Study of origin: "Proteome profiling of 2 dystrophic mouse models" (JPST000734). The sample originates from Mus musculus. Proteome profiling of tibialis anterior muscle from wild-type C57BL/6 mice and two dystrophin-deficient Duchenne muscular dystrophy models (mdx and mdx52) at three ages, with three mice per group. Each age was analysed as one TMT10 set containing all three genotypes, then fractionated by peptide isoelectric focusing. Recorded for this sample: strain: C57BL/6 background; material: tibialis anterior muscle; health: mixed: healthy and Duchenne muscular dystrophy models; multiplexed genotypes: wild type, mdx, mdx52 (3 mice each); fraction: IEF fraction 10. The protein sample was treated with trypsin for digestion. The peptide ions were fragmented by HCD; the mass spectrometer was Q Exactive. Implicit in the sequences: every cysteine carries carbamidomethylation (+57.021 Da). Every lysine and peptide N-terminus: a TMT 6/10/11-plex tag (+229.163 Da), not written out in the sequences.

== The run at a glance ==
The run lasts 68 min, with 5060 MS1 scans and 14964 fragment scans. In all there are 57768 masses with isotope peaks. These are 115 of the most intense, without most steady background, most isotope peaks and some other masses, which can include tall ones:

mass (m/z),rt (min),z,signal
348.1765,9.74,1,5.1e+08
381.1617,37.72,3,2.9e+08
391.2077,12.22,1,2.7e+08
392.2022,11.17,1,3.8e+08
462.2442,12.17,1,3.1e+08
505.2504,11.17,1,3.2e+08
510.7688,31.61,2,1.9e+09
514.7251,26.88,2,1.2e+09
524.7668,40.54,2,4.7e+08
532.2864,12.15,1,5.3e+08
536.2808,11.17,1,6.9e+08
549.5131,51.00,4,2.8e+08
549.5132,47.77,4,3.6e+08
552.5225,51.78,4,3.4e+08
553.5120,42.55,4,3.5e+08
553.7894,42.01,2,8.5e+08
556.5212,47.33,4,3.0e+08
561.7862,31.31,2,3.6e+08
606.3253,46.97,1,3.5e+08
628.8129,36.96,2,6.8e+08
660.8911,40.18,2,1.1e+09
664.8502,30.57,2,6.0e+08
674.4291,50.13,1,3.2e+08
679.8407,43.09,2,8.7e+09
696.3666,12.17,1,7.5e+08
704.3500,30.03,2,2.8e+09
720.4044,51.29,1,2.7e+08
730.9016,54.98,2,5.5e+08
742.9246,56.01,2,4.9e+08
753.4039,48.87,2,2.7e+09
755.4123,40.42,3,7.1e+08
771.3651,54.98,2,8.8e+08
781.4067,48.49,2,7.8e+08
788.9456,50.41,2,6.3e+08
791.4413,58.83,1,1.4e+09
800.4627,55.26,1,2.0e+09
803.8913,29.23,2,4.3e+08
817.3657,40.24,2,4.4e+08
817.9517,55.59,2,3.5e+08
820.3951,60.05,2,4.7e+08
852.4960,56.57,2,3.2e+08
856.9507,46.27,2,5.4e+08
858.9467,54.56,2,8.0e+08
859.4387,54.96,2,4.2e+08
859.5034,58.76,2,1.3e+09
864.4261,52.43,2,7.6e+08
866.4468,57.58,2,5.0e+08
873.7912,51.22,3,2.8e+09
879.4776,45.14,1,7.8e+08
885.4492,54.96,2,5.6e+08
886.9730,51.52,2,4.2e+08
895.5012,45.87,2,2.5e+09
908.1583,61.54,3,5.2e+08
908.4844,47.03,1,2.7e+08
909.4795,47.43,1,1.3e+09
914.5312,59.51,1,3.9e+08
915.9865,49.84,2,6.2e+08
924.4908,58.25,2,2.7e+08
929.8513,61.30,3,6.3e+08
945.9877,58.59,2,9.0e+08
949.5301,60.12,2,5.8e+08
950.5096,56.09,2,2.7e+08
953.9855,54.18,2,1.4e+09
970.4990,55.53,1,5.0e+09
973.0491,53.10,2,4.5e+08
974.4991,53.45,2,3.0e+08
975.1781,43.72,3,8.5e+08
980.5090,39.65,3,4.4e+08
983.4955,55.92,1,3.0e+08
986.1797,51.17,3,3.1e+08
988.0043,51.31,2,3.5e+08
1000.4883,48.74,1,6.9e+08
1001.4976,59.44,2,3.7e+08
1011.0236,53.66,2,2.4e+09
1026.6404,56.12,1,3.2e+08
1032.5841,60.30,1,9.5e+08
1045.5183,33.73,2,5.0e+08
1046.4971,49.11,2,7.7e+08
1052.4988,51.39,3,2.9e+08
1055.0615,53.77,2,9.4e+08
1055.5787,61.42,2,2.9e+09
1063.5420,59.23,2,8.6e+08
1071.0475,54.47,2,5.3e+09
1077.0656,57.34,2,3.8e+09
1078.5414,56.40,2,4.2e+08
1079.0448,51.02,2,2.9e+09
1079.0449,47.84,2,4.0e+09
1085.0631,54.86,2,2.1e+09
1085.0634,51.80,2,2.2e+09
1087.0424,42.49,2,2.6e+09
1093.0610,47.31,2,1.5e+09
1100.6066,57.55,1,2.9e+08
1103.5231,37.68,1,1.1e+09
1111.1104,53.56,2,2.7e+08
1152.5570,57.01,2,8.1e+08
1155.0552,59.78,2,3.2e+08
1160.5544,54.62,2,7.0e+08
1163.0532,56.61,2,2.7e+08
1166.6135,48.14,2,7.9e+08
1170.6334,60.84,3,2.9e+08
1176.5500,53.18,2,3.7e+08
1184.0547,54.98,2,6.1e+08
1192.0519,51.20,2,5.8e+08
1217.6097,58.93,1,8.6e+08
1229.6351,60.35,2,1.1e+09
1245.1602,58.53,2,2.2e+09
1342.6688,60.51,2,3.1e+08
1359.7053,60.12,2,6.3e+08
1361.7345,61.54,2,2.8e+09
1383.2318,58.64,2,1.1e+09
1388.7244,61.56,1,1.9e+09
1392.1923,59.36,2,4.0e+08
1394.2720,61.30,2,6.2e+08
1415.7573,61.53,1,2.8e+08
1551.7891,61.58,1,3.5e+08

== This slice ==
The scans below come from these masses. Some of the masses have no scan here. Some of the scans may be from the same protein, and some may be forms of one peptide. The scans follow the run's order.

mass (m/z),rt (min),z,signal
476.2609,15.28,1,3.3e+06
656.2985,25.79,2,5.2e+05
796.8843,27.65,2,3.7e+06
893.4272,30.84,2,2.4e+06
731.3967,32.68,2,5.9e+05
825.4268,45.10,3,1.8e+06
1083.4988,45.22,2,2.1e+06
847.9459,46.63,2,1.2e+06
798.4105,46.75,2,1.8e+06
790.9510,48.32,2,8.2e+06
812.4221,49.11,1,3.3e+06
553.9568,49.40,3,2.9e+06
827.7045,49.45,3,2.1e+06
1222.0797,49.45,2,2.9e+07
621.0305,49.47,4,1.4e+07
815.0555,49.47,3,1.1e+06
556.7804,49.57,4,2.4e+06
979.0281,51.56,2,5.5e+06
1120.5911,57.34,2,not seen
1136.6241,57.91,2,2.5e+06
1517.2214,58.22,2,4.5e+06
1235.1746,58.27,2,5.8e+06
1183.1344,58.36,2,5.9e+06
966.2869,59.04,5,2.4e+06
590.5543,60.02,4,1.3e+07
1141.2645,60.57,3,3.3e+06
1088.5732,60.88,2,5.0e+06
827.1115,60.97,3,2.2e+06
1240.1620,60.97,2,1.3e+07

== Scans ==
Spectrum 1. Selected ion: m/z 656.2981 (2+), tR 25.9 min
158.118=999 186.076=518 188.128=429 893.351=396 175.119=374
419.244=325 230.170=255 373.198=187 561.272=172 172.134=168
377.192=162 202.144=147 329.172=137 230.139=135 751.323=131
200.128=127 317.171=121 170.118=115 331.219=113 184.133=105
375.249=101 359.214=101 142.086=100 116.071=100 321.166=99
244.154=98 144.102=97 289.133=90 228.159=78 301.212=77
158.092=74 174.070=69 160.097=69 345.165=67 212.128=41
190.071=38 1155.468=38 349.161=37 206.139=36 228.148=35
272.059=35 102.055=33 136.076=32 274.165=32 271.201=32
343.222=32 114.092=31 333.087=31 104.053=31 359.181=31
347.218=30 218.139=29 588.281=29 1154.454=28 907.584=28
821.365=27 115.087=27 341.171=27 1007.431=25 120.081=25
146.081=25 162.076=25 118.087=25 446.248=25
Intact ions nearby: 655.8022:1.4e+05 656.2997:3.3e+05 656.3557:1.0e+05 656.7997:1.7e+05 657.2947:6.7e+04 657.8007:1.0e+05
Assigned peaks: y1 = 175.12, y3 = 419.24, y6 = 751.32, b1 = 359.21, b2 = 446.25, b3 = 561.27, b6 = 893.35, y1-NH3 = 158.09, y2-NH3 = 289.13, a1 = 331.22, internal-DCG = 333.09, imm. E = 102.06, imm. M = 104.05, whole tag = 230.17
Match: ESDCGDIMR (0.90)
Source protein: Thialysine N-epsilon-acetyltransferase (Sat2, Q6P8J2)

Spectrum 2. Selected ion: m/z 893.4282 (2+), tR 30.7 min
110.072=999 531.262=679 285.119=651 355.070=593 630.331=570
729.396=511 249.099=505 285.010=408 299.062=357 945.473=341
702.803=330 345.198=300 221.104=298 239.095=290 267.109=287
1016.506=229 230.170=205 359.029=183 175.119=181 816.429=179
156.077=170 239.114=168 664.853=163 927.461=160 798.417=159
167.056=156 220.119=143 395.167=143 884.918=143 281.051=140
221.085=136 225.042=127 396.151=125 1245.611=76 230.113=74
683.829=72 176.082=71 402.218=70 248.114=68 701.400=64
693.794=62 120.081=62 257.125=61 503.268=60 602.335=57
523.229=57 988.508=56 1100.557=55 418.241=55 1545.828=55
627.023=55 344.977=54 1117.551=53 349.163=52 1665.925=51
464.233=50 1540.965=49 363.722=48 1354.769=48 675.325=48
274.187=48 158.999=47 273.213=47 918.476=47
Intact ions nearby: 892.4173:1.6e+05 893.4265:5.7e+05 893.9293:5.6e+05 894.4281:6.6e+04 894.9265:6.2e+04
Assigned peaks: y2 = 285.12, b1 = 345.20, b2 = 402.22, b3 = 531.26, b4 = 630.33, b5 = 729.40, b6 = 816.43, b7 = 945.47, b8 = 1016.51, b9 = 1117.55, b10 = 1245.61, y2-H2O = 267.11, y3-H2O = 395.17, y3-NH3 = 396.15, y4-H2O = 523.23, b6-H2O = 798.42, b7-H2O = 927.46, a3 = 503.27, a4 = 602.34, a5 = 701.40, a8 = 988.51, precursor-NH3(2+) = 884.92, internal-TQ = 230.11, internal-QQ = 257.13, imm. H = 110.07, whole tag = 230.17
Match: DGEVVSEATQQQHE (0.99)
Source protein: Desmin (Des, P31001)

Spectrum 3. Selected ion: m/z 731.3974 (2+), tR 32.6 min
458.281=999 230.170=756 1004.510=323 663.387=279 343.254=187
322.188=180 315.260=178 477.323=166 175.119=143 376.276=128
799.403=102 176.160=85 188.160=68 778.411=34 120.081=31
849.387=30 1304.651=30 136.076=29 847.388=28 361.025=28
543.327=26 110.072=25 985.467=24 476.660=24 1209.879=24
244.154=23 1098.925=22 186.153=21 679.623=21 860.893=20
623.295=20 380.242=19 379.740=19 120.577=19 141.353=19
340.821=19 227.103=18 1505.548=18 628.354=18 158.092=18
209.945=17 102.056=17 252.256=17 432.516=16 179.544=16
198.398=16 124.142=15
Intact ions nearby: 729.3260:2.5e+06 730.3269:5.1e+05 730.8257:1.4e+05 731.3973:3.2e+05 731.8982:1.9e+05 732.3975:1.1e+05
Assigned peaks: y1 = 376.28, y2 = 477.32, y4 = 663.39, y5 = 778.41, y7 = 1004.51, b1 = 343.25, b2 = 458.28, b5 = 799.40, b7 = 985.47, a1 = 315.26, internal-PE = 227.10, imm. E = 102.06, whole tag = 230.17
Match: IDPEDGETK (0.99)
Source protein: Immunoglobulin heavy variable 14-2 (Ighv14-2, A0A075B5R7)

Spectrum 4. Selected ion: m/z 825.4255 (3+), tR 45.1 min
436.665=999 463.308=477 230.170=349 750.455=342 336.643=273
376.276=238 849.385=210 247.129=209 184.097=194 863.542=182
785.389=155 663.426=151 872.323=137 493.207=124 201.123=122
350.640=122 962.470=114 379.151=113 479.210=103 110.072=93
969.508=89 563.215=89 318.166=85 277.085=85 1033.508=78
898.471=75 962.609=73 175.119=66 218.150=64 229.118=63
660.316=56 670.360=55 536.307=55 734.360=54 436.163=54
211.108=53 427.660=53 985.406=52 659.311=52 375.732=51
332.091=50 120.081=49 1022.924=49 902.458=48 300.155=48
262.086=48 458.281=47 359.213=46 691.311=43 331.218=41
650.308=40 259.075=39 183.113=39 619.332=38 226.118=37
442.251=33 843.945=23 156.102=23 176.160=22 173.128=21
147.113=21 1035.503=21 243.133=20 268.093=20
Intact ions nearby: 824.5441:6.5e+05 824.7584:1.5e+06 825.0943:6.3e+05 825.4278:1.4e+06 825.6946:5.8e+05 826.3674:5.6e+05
Assigned peaks: no assignments
Match: no reliable match

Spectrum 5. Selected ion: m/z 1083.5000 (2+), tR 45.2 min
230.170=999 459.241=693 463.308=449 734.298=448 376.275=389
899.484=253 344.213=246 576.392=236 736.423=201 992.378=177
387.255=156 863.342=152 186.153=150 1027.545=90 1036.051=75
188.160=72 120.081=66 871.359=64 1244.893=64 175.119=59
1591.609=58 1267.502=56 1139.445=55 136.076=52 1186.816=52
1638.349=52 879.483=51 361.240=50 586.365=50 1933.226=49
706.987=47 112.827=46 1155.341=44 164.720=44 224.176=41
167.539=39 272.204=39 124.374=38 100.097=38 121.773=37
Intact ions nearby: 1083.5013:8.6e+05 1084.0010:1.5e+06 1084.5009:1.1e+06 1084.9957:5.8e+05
Assigned peaks: y1 = 376.28, y2 = 463.31, y3 = 576.39, y4 = 736.42, y5 = 899.48, y6 = 1027.55, b1 = 344.21, b2 = 459.24, b4 = 734.30, b5 = 863.34, b6 = 992.38, b7 = 1139.45, b8 = 1267.50, imm. F = 120.08, imm. Y = 136.08, whole tag = 230.17
Match: NDCDEEFQYCLSK (0.99)
Source protein: Group XIIA secretory phospholipase A2 (Pla2g12a, Q9EPR2)

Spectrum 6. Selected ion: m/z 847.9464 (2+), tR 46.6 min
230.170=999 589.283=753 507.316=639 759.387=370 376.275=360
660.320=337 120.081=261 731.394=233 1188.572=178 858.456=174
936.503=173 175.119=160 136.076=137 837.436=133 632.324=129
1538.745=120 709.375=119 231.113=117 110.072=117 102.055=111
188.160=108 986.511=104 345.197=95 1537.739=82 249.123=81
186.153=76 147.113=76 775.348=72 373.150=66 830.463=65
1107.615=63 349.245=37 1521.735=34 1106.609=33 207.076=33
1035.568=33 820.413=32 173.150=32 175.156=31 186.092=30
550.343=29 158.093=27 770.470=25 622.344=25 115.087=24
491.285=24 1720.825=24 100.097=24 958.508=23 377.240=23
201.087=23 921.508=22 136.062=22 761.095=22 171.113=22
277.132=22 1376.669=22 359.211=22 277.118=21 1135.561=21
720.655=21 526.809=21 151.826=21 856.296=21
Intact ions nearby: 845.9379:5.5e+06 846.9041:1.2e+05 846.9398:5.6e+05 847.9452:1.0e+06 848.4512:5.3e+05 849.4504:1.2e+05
Assigned peaks: y1 = 376.28, y2 = 507.32, y3 = 622.34, y4 = 709.38, y5 = 837.44, y6 = 936.50, y7 = 1035.57, y8 = 1106.61, b1 = 377.24, b3 = 589.28, b4 = 660.32, b5 = 759.39, b6 = 858.46, b7 = 986.51, b9 = 1188.57, y5-NH3 = 820.41, a1 = 349.25, a4 = 632.32, a5 = 731.39, a6 = 830.46, internal-AV = 171.11, imm. F = 120.08, whole tag = 230.17
Match: FD[-18.0106]DAVVQSDMK (0.45); else FDD[-18.0106]AVVQSDMK (0.40)
Source protein: Heat shock cognate 71 kDa protein (Hspa8, P63017)

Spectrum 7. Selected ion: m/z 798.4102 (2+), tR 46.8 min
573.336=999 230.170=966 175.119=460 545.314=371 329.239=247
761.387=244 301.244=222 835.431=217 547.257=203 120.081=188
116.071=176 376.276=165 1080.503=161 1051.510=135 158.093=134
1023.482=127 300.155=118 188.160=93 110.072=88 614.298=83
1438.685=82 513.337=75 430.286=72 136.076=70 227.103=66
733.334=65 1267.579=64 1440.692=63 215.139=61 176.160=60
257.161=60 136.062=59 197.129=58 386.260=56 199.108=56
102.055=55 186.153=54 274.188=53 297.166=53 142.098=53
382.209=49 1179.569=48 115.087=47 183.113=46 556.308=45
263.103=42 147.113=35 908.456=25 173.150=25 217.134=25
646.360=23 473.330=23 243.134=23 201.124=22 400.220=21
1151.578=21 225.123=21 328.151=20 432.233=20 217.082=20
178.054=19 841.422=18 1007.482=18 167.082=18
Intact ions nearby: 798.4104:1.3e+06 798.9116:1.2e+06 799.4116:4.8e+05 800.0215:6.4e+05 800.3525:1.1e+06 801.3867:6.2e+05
Assigned peaks: y1 = 175.12, y2 = 274.19, y5 = 573.34, y7 = 835.43, y9 = 1051.51, y11 = 1267.58, b1 = 329.24, b2 = 430.29, b3 = 545.31, b4 = 646.36, b5 = 761.39, b6 = 908.46, b7 = 1023.48, b8 = 1080.50, b9 = 1179.57, y1-NH3 = 158.09, y2-NH3 = 257.16, y3-NH3 = 400.22, y5-NH3 = 556.31, a1 = 301.24, a9 = 1151.58, internal-VE[+14.0157]-CO = 215.14, internal-TD = 217.08, internal-VE[+14.0157]-H2O = 225.12, internal-VE[+14.0157] = 243.13, internal-DF = 263.10, internal-GVE[+14.0157] = 300.16, imm. F = 120.08, whole tag = 230.17
Match: VTDTDFDGVE[+14.0157]VR (0.90)
Source protein: Neutral cholesterol ester hydrolase 1 (Nceh1, Q8BLF1)

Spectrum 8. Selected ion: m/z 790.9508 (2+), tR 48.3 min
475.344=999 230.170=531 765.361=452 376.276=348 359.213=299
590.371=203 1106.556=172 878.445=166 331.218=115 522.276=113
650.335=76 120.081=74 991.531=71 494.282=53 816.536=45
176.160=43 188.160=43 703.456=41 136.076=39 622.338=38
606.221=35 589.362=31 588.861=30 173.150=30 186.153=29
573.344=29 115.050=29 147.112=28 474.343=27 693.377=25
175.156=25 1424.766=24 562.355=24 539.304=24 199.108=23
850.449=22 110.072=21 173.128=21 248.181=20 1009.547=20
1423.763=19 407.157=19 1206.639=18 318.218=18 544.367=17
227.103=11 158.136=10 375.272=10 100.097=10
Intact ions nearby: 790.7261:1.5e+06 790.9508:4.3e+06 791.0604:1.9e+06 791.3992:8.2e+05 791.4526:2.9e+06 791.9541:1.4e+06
Assigned peaks: y1 = 376.28, y2 = 475.34, y3 = 590.37, y4 = 703.46, y5 = 816.54, b1 = 359.21, b2 = 522.28, b3 = 650.34, b4 = 765.36, b5 = 878.45, b6 = 991.53, b7 = 1106.56, y3-NH3 = 573.34, a1 = 331.22, a2 = 494.28, a3 = 622.34, a5 = 850.45, internal-YQD = 407.16, imm. Y = 136.08, whole tag = 230.17
Match: EYQDLLN[+0.9840]VK (0.99)
Source protein: Desmin (Des, P31001) (or a close relative)

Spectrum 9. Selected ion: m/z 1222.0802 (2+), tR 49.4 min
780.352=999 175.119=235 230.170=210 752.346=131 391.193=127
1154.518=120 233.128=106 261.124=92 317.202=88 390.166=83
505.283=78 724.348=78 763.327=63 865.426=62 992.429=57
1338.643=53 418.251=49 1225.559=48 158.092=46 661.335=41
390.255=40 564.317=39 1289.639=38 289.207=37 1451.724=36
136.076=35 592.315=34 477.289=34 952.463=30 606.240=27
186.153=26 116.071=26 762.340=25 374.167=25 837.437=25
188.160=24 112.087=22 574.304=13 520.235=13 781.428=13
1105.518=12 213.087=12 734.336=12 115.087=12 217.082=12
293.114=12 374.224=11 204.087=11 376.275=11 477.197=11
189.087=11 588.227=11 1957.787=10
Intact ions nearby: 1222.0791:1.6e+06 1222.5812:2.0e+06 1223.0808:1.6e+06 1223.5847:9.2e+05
Assigned peaks: y1 = 175.12, y3 = 391.19, y4 = 520.24, y6 = 780.35, y8 = 992.43, y9 = 1105.52, y11 = 1289.64, b1 = 317.20, b2 = 418.25, b3 = 505.28, b4 = 592.32, b5 = 752.35, b6 = 865.43, b7 = 952.46, b9 = 1154.52, b10 = 1225.56, b11 = 1338.64, b12 = 1451.72, y1-NH3 = 158.09, y3-NH3 = 374.17, y6-H2O = 762.34, y6-NH3 = 763.33, b4-H2O = 574.30, b5-H2O = 734.34, a1 = 289.21, a2 = 390.26, a3 = 477.29, a4 = 564.32, a5 = 724.35, a6 = 837.44, internal-TS = 189.09, internal-PD = 213.09, internal-ES = 217.08, internal-PY-CO = 233.13, internal-PY = 261.12, internal-YE = 293.11, internal-PYE = 390.17, internal-PYES = 477.20, internal-PYESE = 606.24, imm. R-NH3 = 112.09, imm. Y = 136.08, whole tag = 230.17
Match: STSSCISSDALLPDPYESER (0.99)
Source protein: Histone-lysine N-methyltransferase SETD7 (Setd7, Q8VHL1)

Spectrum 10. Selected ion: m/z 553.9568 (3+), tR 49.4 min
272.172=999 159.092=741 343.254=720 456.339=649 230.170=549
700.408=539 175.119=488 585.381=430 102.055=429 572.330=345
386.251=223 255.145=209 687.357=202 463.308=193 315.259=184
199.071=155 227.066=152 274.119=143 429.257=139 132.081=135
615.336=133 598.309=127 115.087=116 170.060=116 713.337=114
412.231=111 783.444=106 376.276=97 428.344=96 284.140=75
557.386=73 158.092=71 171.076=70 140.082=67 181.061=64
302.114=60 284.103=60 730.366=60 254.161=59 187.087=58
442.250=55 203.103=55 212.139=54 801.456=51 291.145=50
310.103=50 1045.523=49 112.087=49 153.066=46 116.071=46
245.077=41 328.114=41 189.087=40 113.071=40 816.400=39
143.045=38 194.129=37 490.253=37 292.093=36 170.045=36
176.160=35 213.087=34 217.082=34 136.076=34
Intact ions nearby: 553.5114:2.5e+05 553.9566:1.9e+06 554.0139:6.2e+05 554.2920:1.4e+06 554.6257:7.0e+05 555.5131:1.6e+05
Assigned peaks: y1 = 175.12, y2 = 272.17, y3 = 429.26, y4 = 615.34, y5 = 730.37, b1 = 343.25, b2 = 456.34, b3 = 585.38, b4 = 700.41, b5 = 801.46, b7 = 1045.52, y1-NH3 = 158.09, y2-H2O = 254.16, y2-NH3 = 255.15, y3-NH3 = 412.23, y4-NH3 = 598.31, y5-NH3 = 713.34, b5-H2O = 783.44, a1 = 315.26, a2 = 428.34, a3 = 557.39, internal-DT-CO = 189.09, internal-DT-H2O = 199.07, internal-DT = 217.08, internal-ED-H2O = 227.07, internal-ED = 245.08, internal-DW-CO = 274.12, internal-DW = 302.11, imm. E = 102.06, imm. R-NH3 = 112.09, imm. W = 159.09, whole tag = 230.17
Match: LIEDTEDWR[+0.9840]PR (0.90)
Source protein: PDZ and LIM domain protein 5 (Pdlim5, Q8CI51)

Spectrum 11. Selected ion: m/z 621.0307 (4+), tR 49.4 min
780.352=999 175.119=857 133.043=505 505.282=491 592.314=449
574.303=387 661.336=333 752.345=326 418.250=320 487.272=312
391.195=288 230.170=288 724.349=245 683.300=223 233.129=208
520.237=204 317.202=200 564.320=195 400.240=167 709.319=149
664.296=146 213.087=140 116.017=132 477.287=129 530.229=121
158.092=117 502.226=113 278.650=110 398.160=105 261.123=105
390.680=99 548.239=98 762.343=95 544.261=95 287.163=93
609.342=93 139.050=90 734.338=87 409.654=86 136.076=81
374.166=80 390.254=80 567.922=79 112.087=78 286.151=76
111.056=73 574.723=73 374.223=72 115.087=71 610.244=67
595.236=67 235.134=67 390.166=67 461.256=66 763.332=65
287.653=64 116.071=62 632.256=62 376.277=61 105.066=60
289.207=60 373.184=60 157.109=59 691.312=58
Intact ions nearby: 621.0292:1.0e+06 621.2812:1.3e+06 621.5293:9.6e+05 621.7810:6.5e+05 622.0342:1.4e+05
Relative to scan 9, the neutral mass is about 37.95 Da heavier. Shared peaks include scan 9's b2, b3, b4, b5, y1, y3, y4 and y6.
Assigned peaks: y1 = 175.12, y3 = 391.20, y4 = 520.24, y5 = 683.30, y6 = 780.35, y6(2+) = 390.68, y11(2+) = 664.30, b1 = 317.20, b2 = 418.25, b3 = 505.28, b4 = 592.31, b5 = 752.35, y1-H2O = 157.11, y1-NH3 = 158.09, y2-H2O = 286.15, y3-H2O = 373.18, y3-NH3 = 374.17, y4-H2O = 502.23, y6-H2O = 762.34, y6-NH3 = 763.33, b2-H2O = 400.24, b3-H2O = 487.27, b4-H2O = 574.30, b5-H2O = 734.34, a1 = 289.21, a2 = 390.25, a3 = 477.29, a4 = 564.32, a5 = 724.35, internal-PY-CO = 233.13, internal-PY = 261.12, internal-PYE = 390.17, imm. R-NH3 = 112.09, imm. C(cam) = 133.04, imm. Y = 136.08, whole tag = 230.17
Match: STSSCISSDALLPDPYESER and a calcium ion in place of two protons (+37.947 Da), position not fixed by the fragments (0.90)
Source protein: Histone-lysine N-methyltransferase SETD7 (Setd7, Q8VHL1)

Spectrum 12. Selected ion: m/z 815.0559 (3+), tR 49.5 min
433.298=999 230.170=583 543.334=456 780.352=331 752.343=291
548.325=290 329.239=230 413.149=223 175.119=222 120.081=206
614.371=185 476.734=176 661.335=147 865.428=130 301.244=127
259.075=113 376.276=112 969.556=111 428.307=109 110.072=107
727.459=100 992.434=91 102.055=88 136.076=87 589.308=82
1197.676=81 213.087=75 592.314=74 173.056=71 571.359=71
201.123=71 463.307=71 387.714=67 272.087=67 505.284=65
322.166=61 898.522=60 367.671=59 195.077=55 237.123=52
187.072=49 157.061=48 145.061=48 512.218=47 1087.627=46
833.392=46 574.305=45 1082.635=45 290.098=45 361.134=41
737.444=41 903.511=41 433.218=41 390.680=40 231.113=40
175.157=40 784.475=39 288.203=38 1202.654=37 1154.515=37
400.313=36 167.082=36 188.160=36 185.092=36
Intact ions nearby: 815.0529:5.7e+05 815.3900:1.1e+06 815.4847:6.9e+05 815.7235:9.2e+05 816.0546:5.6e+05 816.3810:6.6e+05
The same neutral mass as scan 9, in a different charge state and at about the same time. Recurring here: that scan's b3, b4, b5, b6, b9, y1, y6 and y8.
Assigned peaks: y1 = 175.12, y6 = 780.35, y6(2+) = 390.68, y8 = 992.43, b3 = 505.28, b4 = 592.31, b5 = 752.34, b6 = 865.43, b9 = 1154.52, b4-H2O = 574.31, imm. E = 102.06, imm. Y = 136.08, whole tag = 230.17
Match: STSSCISSDALLPDPYESER (0.90)
Source protein: Histone-lysine N-methyltransferase SETD7 (Setd7, Q8VHL1)

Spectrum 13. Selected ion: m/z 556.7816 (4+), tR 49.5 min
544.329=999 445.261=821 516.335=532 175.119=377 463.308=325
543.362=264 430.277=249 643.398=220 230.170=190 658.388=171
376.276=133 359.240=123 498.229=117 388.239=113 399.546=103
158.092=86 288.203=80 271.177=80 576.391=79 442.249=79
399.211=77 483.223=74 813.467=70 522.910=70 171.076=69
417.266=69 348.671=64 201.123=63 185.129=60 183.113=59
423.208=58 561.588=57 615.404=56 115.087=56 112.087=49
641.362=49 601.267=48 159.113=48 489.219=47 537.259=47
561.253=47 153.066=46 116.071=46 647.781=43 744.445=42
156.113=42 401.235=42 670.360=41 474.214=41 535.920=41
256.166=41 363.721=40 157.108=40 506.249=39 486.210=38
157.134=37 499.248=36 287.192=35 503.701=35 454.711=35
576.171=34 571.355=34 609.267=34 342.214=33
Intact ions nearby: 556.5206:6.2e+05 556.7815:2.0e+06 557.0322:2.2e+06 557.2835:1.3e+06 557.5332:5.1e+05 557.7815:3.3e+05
Assigned peaks: y1 = 175.12, y2 = 288.20, y3 = 359.24, y4 = 430.28, y5 = 543.36, y6 = 658.39, y8(2+) = 454.71, y9(2+) = 498.23, y12(2+) = 647.78, b1 = 287.19, b2 = 388.24, b3 = 445.26, b4 = 544.33, b5 = 643.40, b6 = 744.45, y1-H2O = 157.11, y1-NH3 = 158.09, y2-NH3 = 271.18, y3-NH3 = 342.21, y6-NH3 = 641.36, b7-H2O = 813.47, a3 = 417.27, a4 = 516.34, a5 = 615.40, internal-LA-CO = 157.13, internal-VT-H2O = 183.11, internal-LA = 185.13, internal-VT = 201.12, internal-GVV = 256.17, imm. R-NH3 = 112.09, whole tag = 230.17
Match: GTGVVTSVPSDSPDDLAALR + a potassium ion in place of a proton (+37.956 Da) (site open) (0.90)
Source protein: Leucine--tRNA ligase, cytoplasmic (Lars1, Q8BMJ2)

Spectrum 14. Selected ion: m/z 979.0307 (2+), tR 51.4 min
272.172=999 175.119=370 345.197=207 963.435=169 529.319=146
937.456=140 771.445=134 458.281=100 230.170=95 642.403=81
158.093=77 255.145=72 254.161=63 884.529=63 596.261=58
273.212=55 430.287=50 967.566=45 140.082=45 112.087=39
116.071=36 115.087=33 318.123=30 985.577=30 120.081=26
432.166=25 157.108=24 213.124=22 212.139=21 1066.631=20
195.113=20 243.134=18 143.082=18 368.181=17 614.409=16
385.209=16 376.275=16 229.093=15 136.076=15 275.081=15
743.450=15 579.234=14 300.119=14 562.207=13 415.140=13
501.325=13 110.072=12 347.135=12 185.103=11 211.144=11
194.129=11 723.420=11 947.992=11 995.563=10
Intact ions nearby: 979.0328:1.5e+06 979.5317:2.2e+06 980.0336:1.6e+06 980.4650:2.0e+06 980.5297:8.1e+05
Assigned peaks: y1 = 175.12, y2 = 272.17, b1 = 345.20, b2 = 458.28, b3 = 529.32, b4 = 642.40, b5 = 771.45, b6 = 884.53, b7 = 985.58, y1-H2O = 157.11, y1-NH3 = 158.09, y2-H2O = 254.16, y2-NH3 = 255.15, b7-H2O = 967.57, b8-H2O = 1066.63, a2 = 430.29, a3 = 501.33, a4 = 614.41, a5 = 743.45, internal-LE = 243.13, internal-PSD = 300.12, imm. R-NH3 = 112.09, whole tag = 230.17
Match: DIALEITVTNSPSDPR (0.99)
Source protein: Integrin alpha-6 (Itga6, Q61739)

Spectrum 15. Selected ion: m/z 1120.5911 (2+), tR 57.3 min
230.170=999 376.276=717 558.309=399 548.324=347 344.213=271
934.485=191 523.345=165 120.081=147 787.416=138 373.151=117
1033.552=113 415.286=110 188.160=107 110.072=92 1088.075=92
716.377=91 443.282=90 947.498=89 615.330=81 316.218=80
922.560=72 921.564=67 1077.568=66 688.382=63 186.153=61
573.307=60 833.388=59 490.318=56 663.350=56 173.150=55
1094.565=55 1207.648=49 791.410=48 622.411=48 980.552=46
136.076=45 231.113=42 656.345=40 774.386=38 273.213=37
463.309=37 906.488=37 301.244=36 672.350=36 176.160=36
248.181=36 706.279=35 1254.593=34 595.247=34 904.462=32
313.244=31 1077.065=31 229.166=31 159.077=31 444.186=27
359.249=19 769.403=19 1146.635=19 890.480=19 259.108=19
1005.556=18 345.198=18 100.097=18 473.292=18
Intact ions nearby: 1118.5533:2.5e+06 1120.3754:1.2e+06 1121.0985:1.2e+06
Assigned peaks: y1 = 376.28, y3 = 548.32, y4 = 663.35, y5 = 791.41, y6 = 890.48, y7 = 947.50, y8 = 1094.57, y9 = 1207.65, b1 = 344.21, b2 = 443.28, b3 = 558.31, b4 = 615.33, b5 = 716.38, b6 = 787.42, b7 = 934.49, b8 = 1033.55, b9 = 1146.64, y1-NH3 = 359.25, y2-H2O = 473.29, y5-NH3 = 774.39, b6-H2O = 769.40, a1 = 316.22, a2 = 415.29, a5 = 688.38, a7 = 906.49, a8 = 1005.56, internal-GT = 159.08, imm. F = 120.08, whole tag = 230.17
Match: NVDGTAFVIFGVQDGDK (0.90)
Source protein: Complement C3 (C3, P01027)

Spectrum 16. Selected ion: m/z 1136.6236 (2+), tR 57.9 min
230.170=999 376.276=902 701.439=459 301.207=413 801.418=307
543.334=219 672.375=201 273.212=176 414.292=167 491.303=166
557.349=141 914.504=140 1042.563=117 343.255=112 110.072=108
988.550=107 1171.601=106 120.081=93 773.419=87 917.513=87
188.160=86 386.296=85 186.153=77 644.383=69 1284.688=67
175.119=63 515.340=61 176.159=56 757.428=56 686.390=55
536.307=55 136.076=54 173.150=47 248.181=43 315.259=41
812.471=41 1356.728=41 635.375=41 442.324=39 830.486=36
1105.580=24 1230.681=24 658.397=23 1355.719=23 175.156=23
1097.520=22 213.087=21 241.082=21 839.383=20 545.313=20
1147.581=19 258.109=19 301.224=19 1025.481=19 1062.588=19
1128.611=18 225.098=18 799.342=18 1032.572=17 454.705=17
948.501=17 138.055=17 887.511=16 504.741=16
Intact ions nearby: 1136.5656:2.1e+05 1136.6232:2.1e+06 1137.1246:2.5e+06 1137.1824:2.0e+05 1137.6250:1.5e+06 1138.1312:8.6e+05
Assigned peaks: y1 = 376.28, y2 = 491.30, y4 = 701.44, y5 = 830.49, y6 = 917.51, y7 = 988.55, y9 = 1230.68, b1 = 301.21, b2 = 414.29, b3 = 543.33, b4 = 672.38, b5 = 801.42, b6 = 914.50, b7 = 1042.56, b8 = 1171.60, b9 = 1284.69, b10 = 1355.72, y5-H2O = 812.47, a1 = 273.21, a2 = 386.30, a3 = 515.34, a4 = 644.38, a5 = 773.42, internal-QE = 258.11, whole tag = 230.17
Match: AIEEELQEIASEPIDK (0.99)
Source protein: Matrilin-2 (Matn2, O08746)

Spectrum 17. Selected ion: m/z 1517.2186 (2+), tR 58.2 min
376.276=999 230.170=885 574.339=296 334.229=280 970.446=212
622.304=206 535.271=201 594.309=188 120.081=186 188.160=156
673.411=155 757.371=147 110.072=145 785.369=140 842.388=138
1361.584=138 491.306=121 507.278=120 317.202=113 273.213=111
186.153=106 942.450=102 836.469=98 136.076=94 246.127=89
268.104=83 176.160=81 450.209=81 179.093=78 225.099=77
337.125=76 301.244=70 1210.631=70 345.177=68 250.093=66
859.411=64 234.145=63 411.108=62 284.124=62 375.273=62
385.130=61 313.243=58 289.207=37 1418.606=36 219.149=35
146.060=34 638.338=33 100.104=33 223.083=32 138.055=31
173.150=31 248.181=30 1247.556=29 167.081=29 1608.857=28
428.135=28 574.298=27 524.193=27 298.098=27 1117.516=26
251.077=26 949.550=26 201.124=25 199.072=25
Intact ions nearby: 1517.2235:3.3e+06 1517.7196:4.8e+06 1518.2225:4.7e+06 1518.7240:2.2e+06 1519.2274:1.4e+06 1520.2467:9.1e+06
Assigned peaks: y1 = 376.28, y2 = 491.31, y3 = 638.34, b1 = 317.20, b2 = 535.27, b3 = 622.30, b4 = 785.37, b5 = 842.39, b6 = 970.45, b7 = 1117.52, b9 = 1361.58, b10 = 1418.61, y3-CH4SO = 574.34, y4-CH4SO = 673.41, y5-CH4SO = 836.47, y6-CH4SO = 949.55, y8-CH4SO = 1210.63, y12-CH4SO = 1608.86, a1 = 289.21, a2 = 507.28, a3 = 594.31, a4 = 757.37, a6 = 942.45, imm. F = 120.08, imm. Y = 136.08, whole tag = 230.17
Match: SW[+31.9898]SYGQFEDGILDTCLYVM[+15.9949]DK (0.90)
Source protein: Coagulation factor XIII A chain (F13a1, Q8BH61)

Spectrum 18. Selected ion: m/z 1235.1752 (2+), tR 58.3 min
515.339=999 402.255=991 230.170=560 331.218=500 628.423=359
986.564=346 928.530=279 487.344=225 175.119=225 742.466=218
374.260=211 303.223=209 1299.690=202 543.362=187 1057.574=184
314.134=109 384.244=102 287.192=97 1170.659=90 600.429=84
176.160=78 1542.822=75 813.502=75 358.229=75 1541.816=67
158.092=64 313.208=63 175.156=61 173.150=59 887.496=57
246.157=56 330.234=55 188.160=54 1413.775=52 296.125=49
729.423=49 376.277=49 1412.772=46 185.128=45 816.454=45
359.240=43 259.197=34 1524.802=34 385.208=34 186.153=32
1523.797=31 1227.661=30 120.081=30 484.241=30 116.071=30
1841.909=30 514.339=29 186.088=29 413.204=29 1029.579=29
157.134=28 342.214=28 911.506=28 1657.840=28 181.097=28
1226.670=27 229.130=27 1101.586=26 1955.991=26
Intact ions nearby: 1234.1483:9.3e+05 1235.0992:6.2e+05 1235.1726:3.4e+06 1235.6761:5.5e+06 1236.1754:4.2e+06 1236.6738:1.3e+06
Assigned peaks: y1 = 175.12, y2 = 246.16, y3 = 359.24, y5 = 543.36, y7 = 729.42, y8 = 816.45, y9 = 887.50, y10 = 986.56, y11 = 1101.59, y13 = 1299.69, y14 = 1412.77, y15 = 1541.82, y18 = 1841.91, b1 = 331.22, b2 = 402.26, b3 = 515.34, b4 = 628.42, b5 = 742.47, b6 = 813.50, b7 = 928.53, b8 = 1057.57, b9 = 1170.66, y1-NH3 = 158.09, y2-NH3 = 229.13, y3-NH3 = 342.21, y15-H2O = 1523.80, y15-NH3 = 1524.80, b2-H2O = 384.24, b7-NH3 = 911.51, a1 = 303.22, a2 = 374.26, a3 = 487.34, a4 = 600.43, a8 = 1029.58, precursor-NH3(2+) = 1226.67, internal-AL-CO = 157.13, internal-AL = 185.13, internal-NA = 186.09, internal-PTD-H2O = 296.13, internal-PTD = 314.13, internal-PTDV = 413.20, internal-PTDVA = 484.24, whole tag = 230.17, y14 M+1 = 1413.78, y15 M+1 = 1542.82
Match: TALINADELPTDVASGEALLAR (0.99)
Source protein: Spectrin alpha chain, erythrocytic 1 (Spta1, P08032)

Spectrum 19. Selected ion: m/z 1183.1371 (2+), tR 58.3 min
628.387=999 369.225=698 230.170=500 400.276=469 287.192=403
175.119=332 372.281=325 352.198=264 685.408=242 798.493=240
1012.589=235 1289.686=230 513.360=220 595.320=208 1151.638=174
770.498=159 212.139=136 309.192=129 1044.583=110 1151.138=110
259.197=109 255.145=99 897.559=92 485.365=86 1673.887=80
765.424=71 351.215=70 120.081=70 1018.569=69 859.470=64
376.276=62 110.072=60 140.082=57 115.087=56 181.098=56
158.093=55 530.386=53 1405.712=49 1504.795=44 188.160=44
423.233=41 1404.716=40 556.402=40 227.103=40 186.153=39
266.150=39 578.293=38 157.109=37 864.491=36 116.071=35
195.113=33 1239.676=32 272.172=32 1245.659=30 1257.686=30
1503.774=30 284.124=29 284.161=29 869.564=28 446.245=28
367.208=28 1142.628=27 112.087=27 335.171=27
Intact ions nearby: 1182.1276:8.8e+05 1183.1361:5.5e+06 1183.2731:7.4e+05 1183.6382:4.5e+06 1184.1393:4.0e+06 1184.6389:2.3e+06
Assigned peaks: y1 = 175.12, y2 = 272.17, y3 = 369.23, y5 = 595.32, y7 = 765.42, y8 = 864.49, b1 = 287.19, b2 = 400.28, b3 = 513.36, b4 = 628.39, b5 = 685.41, b6 = 798.49, b7 = 897.56, b8 = 1012.59, b11 = 1257.69, y1-H2O = 157.11, y1-NH3 = 158.09, y2-NH3 = 255.15, y3-H2O = 351.22, y3-NH3 = 352.20, y5-NH3 = 578.29, y10-CH4SO = 1044.58, y13-CH4SO = 1289.69, y14-CH4SO = 1404.72, y15-CH4SO = 1503.77, y17-CH4SO = 1673.89, b11-H2O = 1239.68, a1 = 259.20, a2 = 372.28, a3 = 485.37, a6 = 770.50, a7 = 869.56, precursor-CH4SO(2+) = 1151.14, internal-PP = 195.11, internal-PE = 227.10, imm. R-NH3 = 112.09, whole tag = 230.17, precursor-CH4SO(2+) M+1 = 1151.64, y14-CH4SO M+1 = 1405.71
Match: GLLDGLVN[+0.9840]GSTPM[+15.9949]VGIPEPPR (0.90); else GLLDGLVN[+0.9840]GSTP[+15.9949]MVGIPEPPR (0.05)
Source protein: Synaptopodin 2-like protein (Synpo2l, Q8BWB1)

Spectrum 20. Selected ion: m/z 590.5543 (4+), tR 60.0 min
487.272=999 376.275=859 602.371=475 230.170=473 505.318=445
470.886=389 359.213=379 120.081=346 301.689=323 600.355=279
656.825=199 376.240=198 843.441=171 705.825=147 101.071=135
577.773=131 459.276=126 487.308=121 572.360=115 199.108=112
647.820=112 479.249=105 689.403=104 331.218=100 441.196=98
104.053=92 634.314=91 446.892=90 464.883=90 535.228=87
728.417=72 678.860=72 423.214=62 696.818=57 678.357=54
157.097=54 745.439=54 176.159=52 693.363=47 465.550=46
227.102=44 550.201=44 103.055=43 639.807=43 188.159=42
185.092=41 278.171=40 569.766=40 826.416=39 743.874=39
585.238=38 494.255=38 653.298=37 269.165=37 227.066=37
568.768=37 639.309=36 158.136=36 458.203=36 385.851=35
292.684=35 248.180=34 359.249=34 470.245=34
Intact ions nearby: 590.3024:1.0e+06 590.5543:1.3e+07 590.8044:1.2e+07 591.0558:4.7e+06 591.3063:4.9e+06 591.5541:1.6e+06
Assigned peaks: y1 = 376.28, y2 = 505.32, y3 = 602.37, y3(2+) = 301.69, y4 = 689.40, y10(2+) = 693.36, b1 = 359.21, b2 = 487.27, b3 = 600.36, b4 = 728.42, b5 = 843.44, y1-NH3 = 359.25, y2-H2O = 487.31, y3-H2O(2+) = 292.68, b2-NH3 = 470.25, b5-NH3 = 826.42, a1 = 331.22, a2 = 459.28, a3 = 572.36, internal-SP-CO = 157.10, internal-SP = 185.09, internal-PE-CO = 199.11, internal-PE = 227.10, imm. Q = 101.07, imm. M = 104.05, imm. F = 120.08, whole tag = 230.17
Match: EQLQDMGLIDLFSPEK and a calcium ion in place of two protons (+37.947 Da), position not fixed by the fragments (0.90)
Source protein: Antithrombin-III (Serpinc1, P32261)

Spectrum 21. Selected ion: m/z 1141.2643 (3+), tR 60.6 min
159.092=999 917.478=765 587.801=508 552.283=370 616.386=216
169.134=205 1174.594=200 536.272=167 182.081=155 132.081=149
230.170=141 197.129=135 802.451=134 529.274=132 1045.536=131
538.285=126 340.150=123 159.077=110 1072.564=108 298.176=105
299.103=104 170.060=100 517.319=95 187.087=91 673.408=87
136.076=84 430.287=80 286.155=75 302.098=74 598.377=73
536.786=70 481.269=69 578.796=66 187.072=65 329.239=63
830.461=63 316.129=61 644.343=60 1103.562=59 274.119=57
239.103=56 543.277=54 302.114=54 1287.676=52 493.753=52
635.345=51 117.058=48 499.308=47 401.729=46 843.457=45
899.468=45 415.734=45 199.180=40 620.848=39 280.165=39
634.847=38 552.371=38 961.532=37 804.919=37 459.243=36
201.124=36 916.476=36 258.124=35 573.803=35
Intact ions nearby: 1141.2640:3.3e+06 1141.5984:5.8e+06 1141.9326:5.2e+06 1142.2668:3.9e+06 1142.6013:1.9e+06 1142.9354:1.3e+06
Assigned peaks: y1 = 182.08, y2 = 239.10, y3 = 340.15, y5 = 536.27, b1 = 329.24, b2 = 430.29, b3 = 517.32, b4 = 616.39, b5 = 673.41, b6 = 802.45, b7 = 917.48, b8 = 1103.56, b9 = 1174.59, b10 = 1287.68, b3-H2O = 499.31, b4-H2O = 598.38, b7-H2O = 899.47, internal-TG = 159.08, internal-PV-CO = 169.13, internal-GE = 187.07, internal-PV = 197.13, internal-VT = 201.12, internal-WA = 258.12, internal-DW-CO = 274.12, internal-PVT-H2O = 280.17, internal-VW = 286.16, internal-PVT = 298.18, internal-GED = 302.10, internal-DW = 302.11, internal-WE = 316.13, internal-PPK = 552.37, internal-PPKYD = 830.46, imm. Y = 136.08, imm. W = 159.09, whole tag = 230.17
Match: VTSVGEDWAILVWEPPKYDGGQPVTGY (0.99)
Source protein: Myosin-binding protein C, fast-type (Mybpc2, Q5XKE0)

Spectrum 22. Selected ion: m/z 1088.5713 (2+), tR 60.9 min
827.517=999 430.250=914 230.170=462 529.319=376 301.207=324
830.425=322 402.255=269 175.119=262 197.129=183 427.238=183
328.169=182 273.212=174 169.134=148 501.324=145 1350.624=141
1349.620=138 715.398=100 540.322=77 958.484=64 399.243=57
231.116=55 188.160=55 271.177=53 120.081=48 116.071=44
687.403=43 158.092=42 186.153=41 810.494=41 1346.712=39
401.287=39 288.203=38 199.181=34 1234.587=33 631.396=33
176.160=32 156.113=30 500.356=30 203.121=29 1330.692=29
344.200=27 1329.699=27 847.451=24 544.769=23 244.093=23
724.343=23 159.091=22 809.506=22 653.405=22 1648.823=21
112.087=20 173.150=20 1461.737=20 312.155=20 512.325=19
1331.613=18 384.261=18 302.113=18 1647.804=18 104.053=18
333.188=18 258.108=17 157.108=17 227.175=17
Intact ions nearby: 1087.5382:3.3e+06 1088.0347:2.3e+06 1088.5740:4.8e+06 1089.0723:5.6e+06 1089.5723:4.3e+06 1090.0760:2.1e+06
Assigned peaks: y1 = 175.12, y2 = 288.20, y3 = 401.29, y4 = 500.36, y5 = 631.40, y7 = 827.52, y11 = 1346.71, y12 = 1461.74, b1 = 301.21, b2 = 430.25, b3 = 529.32, b4 = 715.40, b5 = 830.43, b6 = 958.48, b8 = 1234.59, b9 = 1349.62, y1-H2O = 157.11, y1-NH3 = 158.09, y2-NH3 = 271.18, y3-NH3 = 384.26, y7-NH3 = 810.49, y11-NH3 = 1329.70, b9-H2O = 1331.61, a1 = 273.21, a2 = 402.26, a3 = 501.32, a4 = 687.40, internal-PV-CO = 169.13, internal-PV = 197.13, internal-IL-CO = 199.18, internal-VM-CO = 203.12, internal-IL = 227.18, internal-VM = 231.12, internal-DQ = 244.09, internal-QE = 258.11, internal-WD = 302.11, internal-DPV = 312.16, internal-PVM = 328.17, internal-MVI = 344.20, internal-PVMV = 427.24, internal-PVMVI = 540.32, internal-PVMVIL = 653.41, imm. M = 104.05, imm. R-NH3 = 112.09, imm. F = 120.08, imm. W = 159.09, whole tag = 230.17, y11-NH3 M+1 = 1330.69, b9 M+1 = 1350.62
Match: AEVWDQEFDPVMVILR (0.99)
Source protein: E3 ubiquitin-protein ligase UBR3 (Ubr3, Q5U430)

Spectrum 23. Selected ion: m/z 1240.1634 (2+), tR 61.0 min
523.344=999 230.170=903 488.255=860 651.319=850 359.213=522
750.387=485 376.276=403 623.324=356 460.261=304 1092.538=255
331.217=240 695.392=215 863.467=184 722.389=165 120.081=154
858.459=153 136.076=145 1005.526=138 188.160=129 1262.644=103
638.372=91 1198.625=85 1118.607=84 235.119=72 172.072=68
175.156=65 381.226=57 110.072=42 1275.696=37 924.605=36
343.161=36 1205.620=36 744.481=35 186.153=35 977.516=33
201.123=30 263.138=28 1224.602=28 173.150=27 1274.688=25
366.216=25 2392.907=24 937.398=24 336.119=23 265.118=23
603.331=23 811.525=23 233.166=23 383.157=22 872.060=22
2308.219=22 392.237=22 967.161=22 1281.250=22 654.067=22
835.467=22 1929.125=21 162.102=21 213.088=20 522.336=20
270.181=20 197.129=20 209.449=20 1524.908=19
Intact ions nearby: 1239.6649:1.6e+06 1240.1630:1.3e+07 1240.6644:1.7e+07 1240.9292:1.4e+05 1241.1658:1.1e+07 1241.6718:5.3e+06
Assigned peaks: y1 = 376.28, y2 = 523.34, y3 = 638.37, y4 = 695.39, y5 = 858.46, y6 = 1005.53, y7 = 1118.61, y9 = 1274.69, b1 = 359.21, b2 = 488.26, b3 = 651.32, b4 = 750.39, b5 = 863.47, b6 = 977.52, b7 = 1092.54, b8 = 1205.62, b9 = 1262.64, a1 = 331.22, a2 = 460.26, a3 = 623.32, a4 = 722.39, internal-YV = 263.14, internal-IGV = 270.18, internal-YGD = 336.12, internal-LND = 343.16, imm. F = 120.08, imm. Y = 136.08, whole tag = 230.17, y9 M+1 = 1275.70
Match: EEYVLNDIGVIFYGDFK (0.99)
Source protein: Coagulation factor XIII A chain (F13a1, Q8BH61)

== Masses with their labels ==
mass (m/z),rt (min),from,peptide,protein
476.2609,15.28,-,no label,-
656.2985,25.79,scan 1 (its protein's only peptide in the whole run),ESDCGDIMR,Sat2 (rests on one peptide)
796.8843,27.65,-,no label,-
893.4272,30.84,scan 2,DGEVVSEATQQQHE,Des
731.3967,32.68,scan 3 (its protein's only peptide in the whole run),IDPEDGETK,Ighv14-2 (rests on one peptide)
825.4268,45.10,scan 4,no label,-
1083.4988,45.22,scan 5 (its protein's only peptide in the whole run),NDCDEEFQYCLSK,Pla2g12a (rests on one peptide)
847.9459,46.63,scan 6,FD[-18.0106]DAVVQSDMK (site uncertain),Hspa8
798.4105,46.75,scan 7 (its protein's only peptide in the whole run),VTDTDFDGVE[+14.0157]VR,Nceh1 (rests on one peptide)
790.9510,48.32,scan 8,EYQDLLN[+0.9840]VK,Des (or a close relative)
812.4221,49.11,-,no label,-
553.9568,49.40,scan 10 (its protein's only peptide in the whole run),LIEDTEDWR[+0.9840]PR,Pdlim5 (rests on one peptide)
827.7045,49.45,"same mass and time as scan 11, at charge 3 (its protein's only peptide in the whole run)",STSSCISSDALLPDPYESER + a calcium ion in place of two protons (+37.947 Da) (site open),Setd7 (rests on one peptide)
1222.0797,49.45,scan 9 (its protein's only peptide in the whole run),STSSCISSDALLPDPYESER,Setd7 (rests on one peptide)
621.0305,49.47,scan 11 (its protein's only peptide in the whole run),"STSSCISSDALLPDPYESER plus a calcium ion in place of two protons (+37.947 Da), site not determined",Setd7 (rests on one peptide)
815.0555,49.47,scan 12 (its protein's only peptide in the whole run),STSSCISSDALLPDPYESER,Setd7 (rests on one peptide)
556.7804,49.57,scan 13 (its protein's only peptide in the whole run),GTGVVTSVPSDSPDDLAALR + a potassium ion in place of a proton (+37.956 Da) (site open),Lars1 (rests on one peptide)
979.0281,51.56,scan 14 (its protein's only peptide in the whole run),DIALEITVTNSPSDPR,Itga6 (rests on one peptide)
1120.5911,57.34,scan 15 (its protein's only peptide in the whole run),NVDGTAFVIFGVQDGDK,C3 (rests on one peptide)
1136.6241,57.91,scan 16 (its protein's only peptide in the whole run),AIEEELQEIASEPIDK,Matn2 (rests on one peptide)
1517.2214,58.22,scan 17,SW[+31.9898]SYGQFEDGILDTCLYVM[+15.9949]DK,F13a1
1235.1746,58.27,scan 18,TALINADELPTDVASGEALLAR,Spta1
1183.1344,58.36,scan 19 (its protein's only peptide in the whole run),GLLDGLVN[+0.9840]GSTPM[+15.9949]VGIPEPPR (site uncertain),Synpo2l (rests on one peptide)
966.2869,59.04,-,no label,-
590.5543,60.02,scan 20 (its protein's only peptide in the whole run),EQLQDMGLIDLFSPEK with a calcium ion in place of two protons (+37.947 Da); the site is not settled,Serpinc1 (rests on one peptide)
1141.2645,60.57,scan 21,VTSVGEDWAILVWEPPKYDGGQPVTGY,Mybpc2
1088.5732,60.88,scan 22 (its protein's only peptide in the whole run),AEVWDQEFDPVMVILR,Ubr3 (rests on one peptide)
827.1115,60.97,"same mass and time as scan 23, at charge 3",EEYVLNDIGVIFYGDFK,F13a1
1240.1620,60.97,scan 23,EEYVLNDIGVIFYGDFK,F13a1

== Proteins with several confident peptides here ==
- Scans 2 and 8: 2 peptides of Desmin (Des, P31001). These scans cover residues 386-394 and 454-467 of its 469 residues. 1 of the peptides could also come from a close relative.
- Scans 17 and 23: 2 peptides of Coagulation factor XIII A chain (F13a1, Q8BH61). These scans cover residues 203-219 and 225-245 of its 732 residues.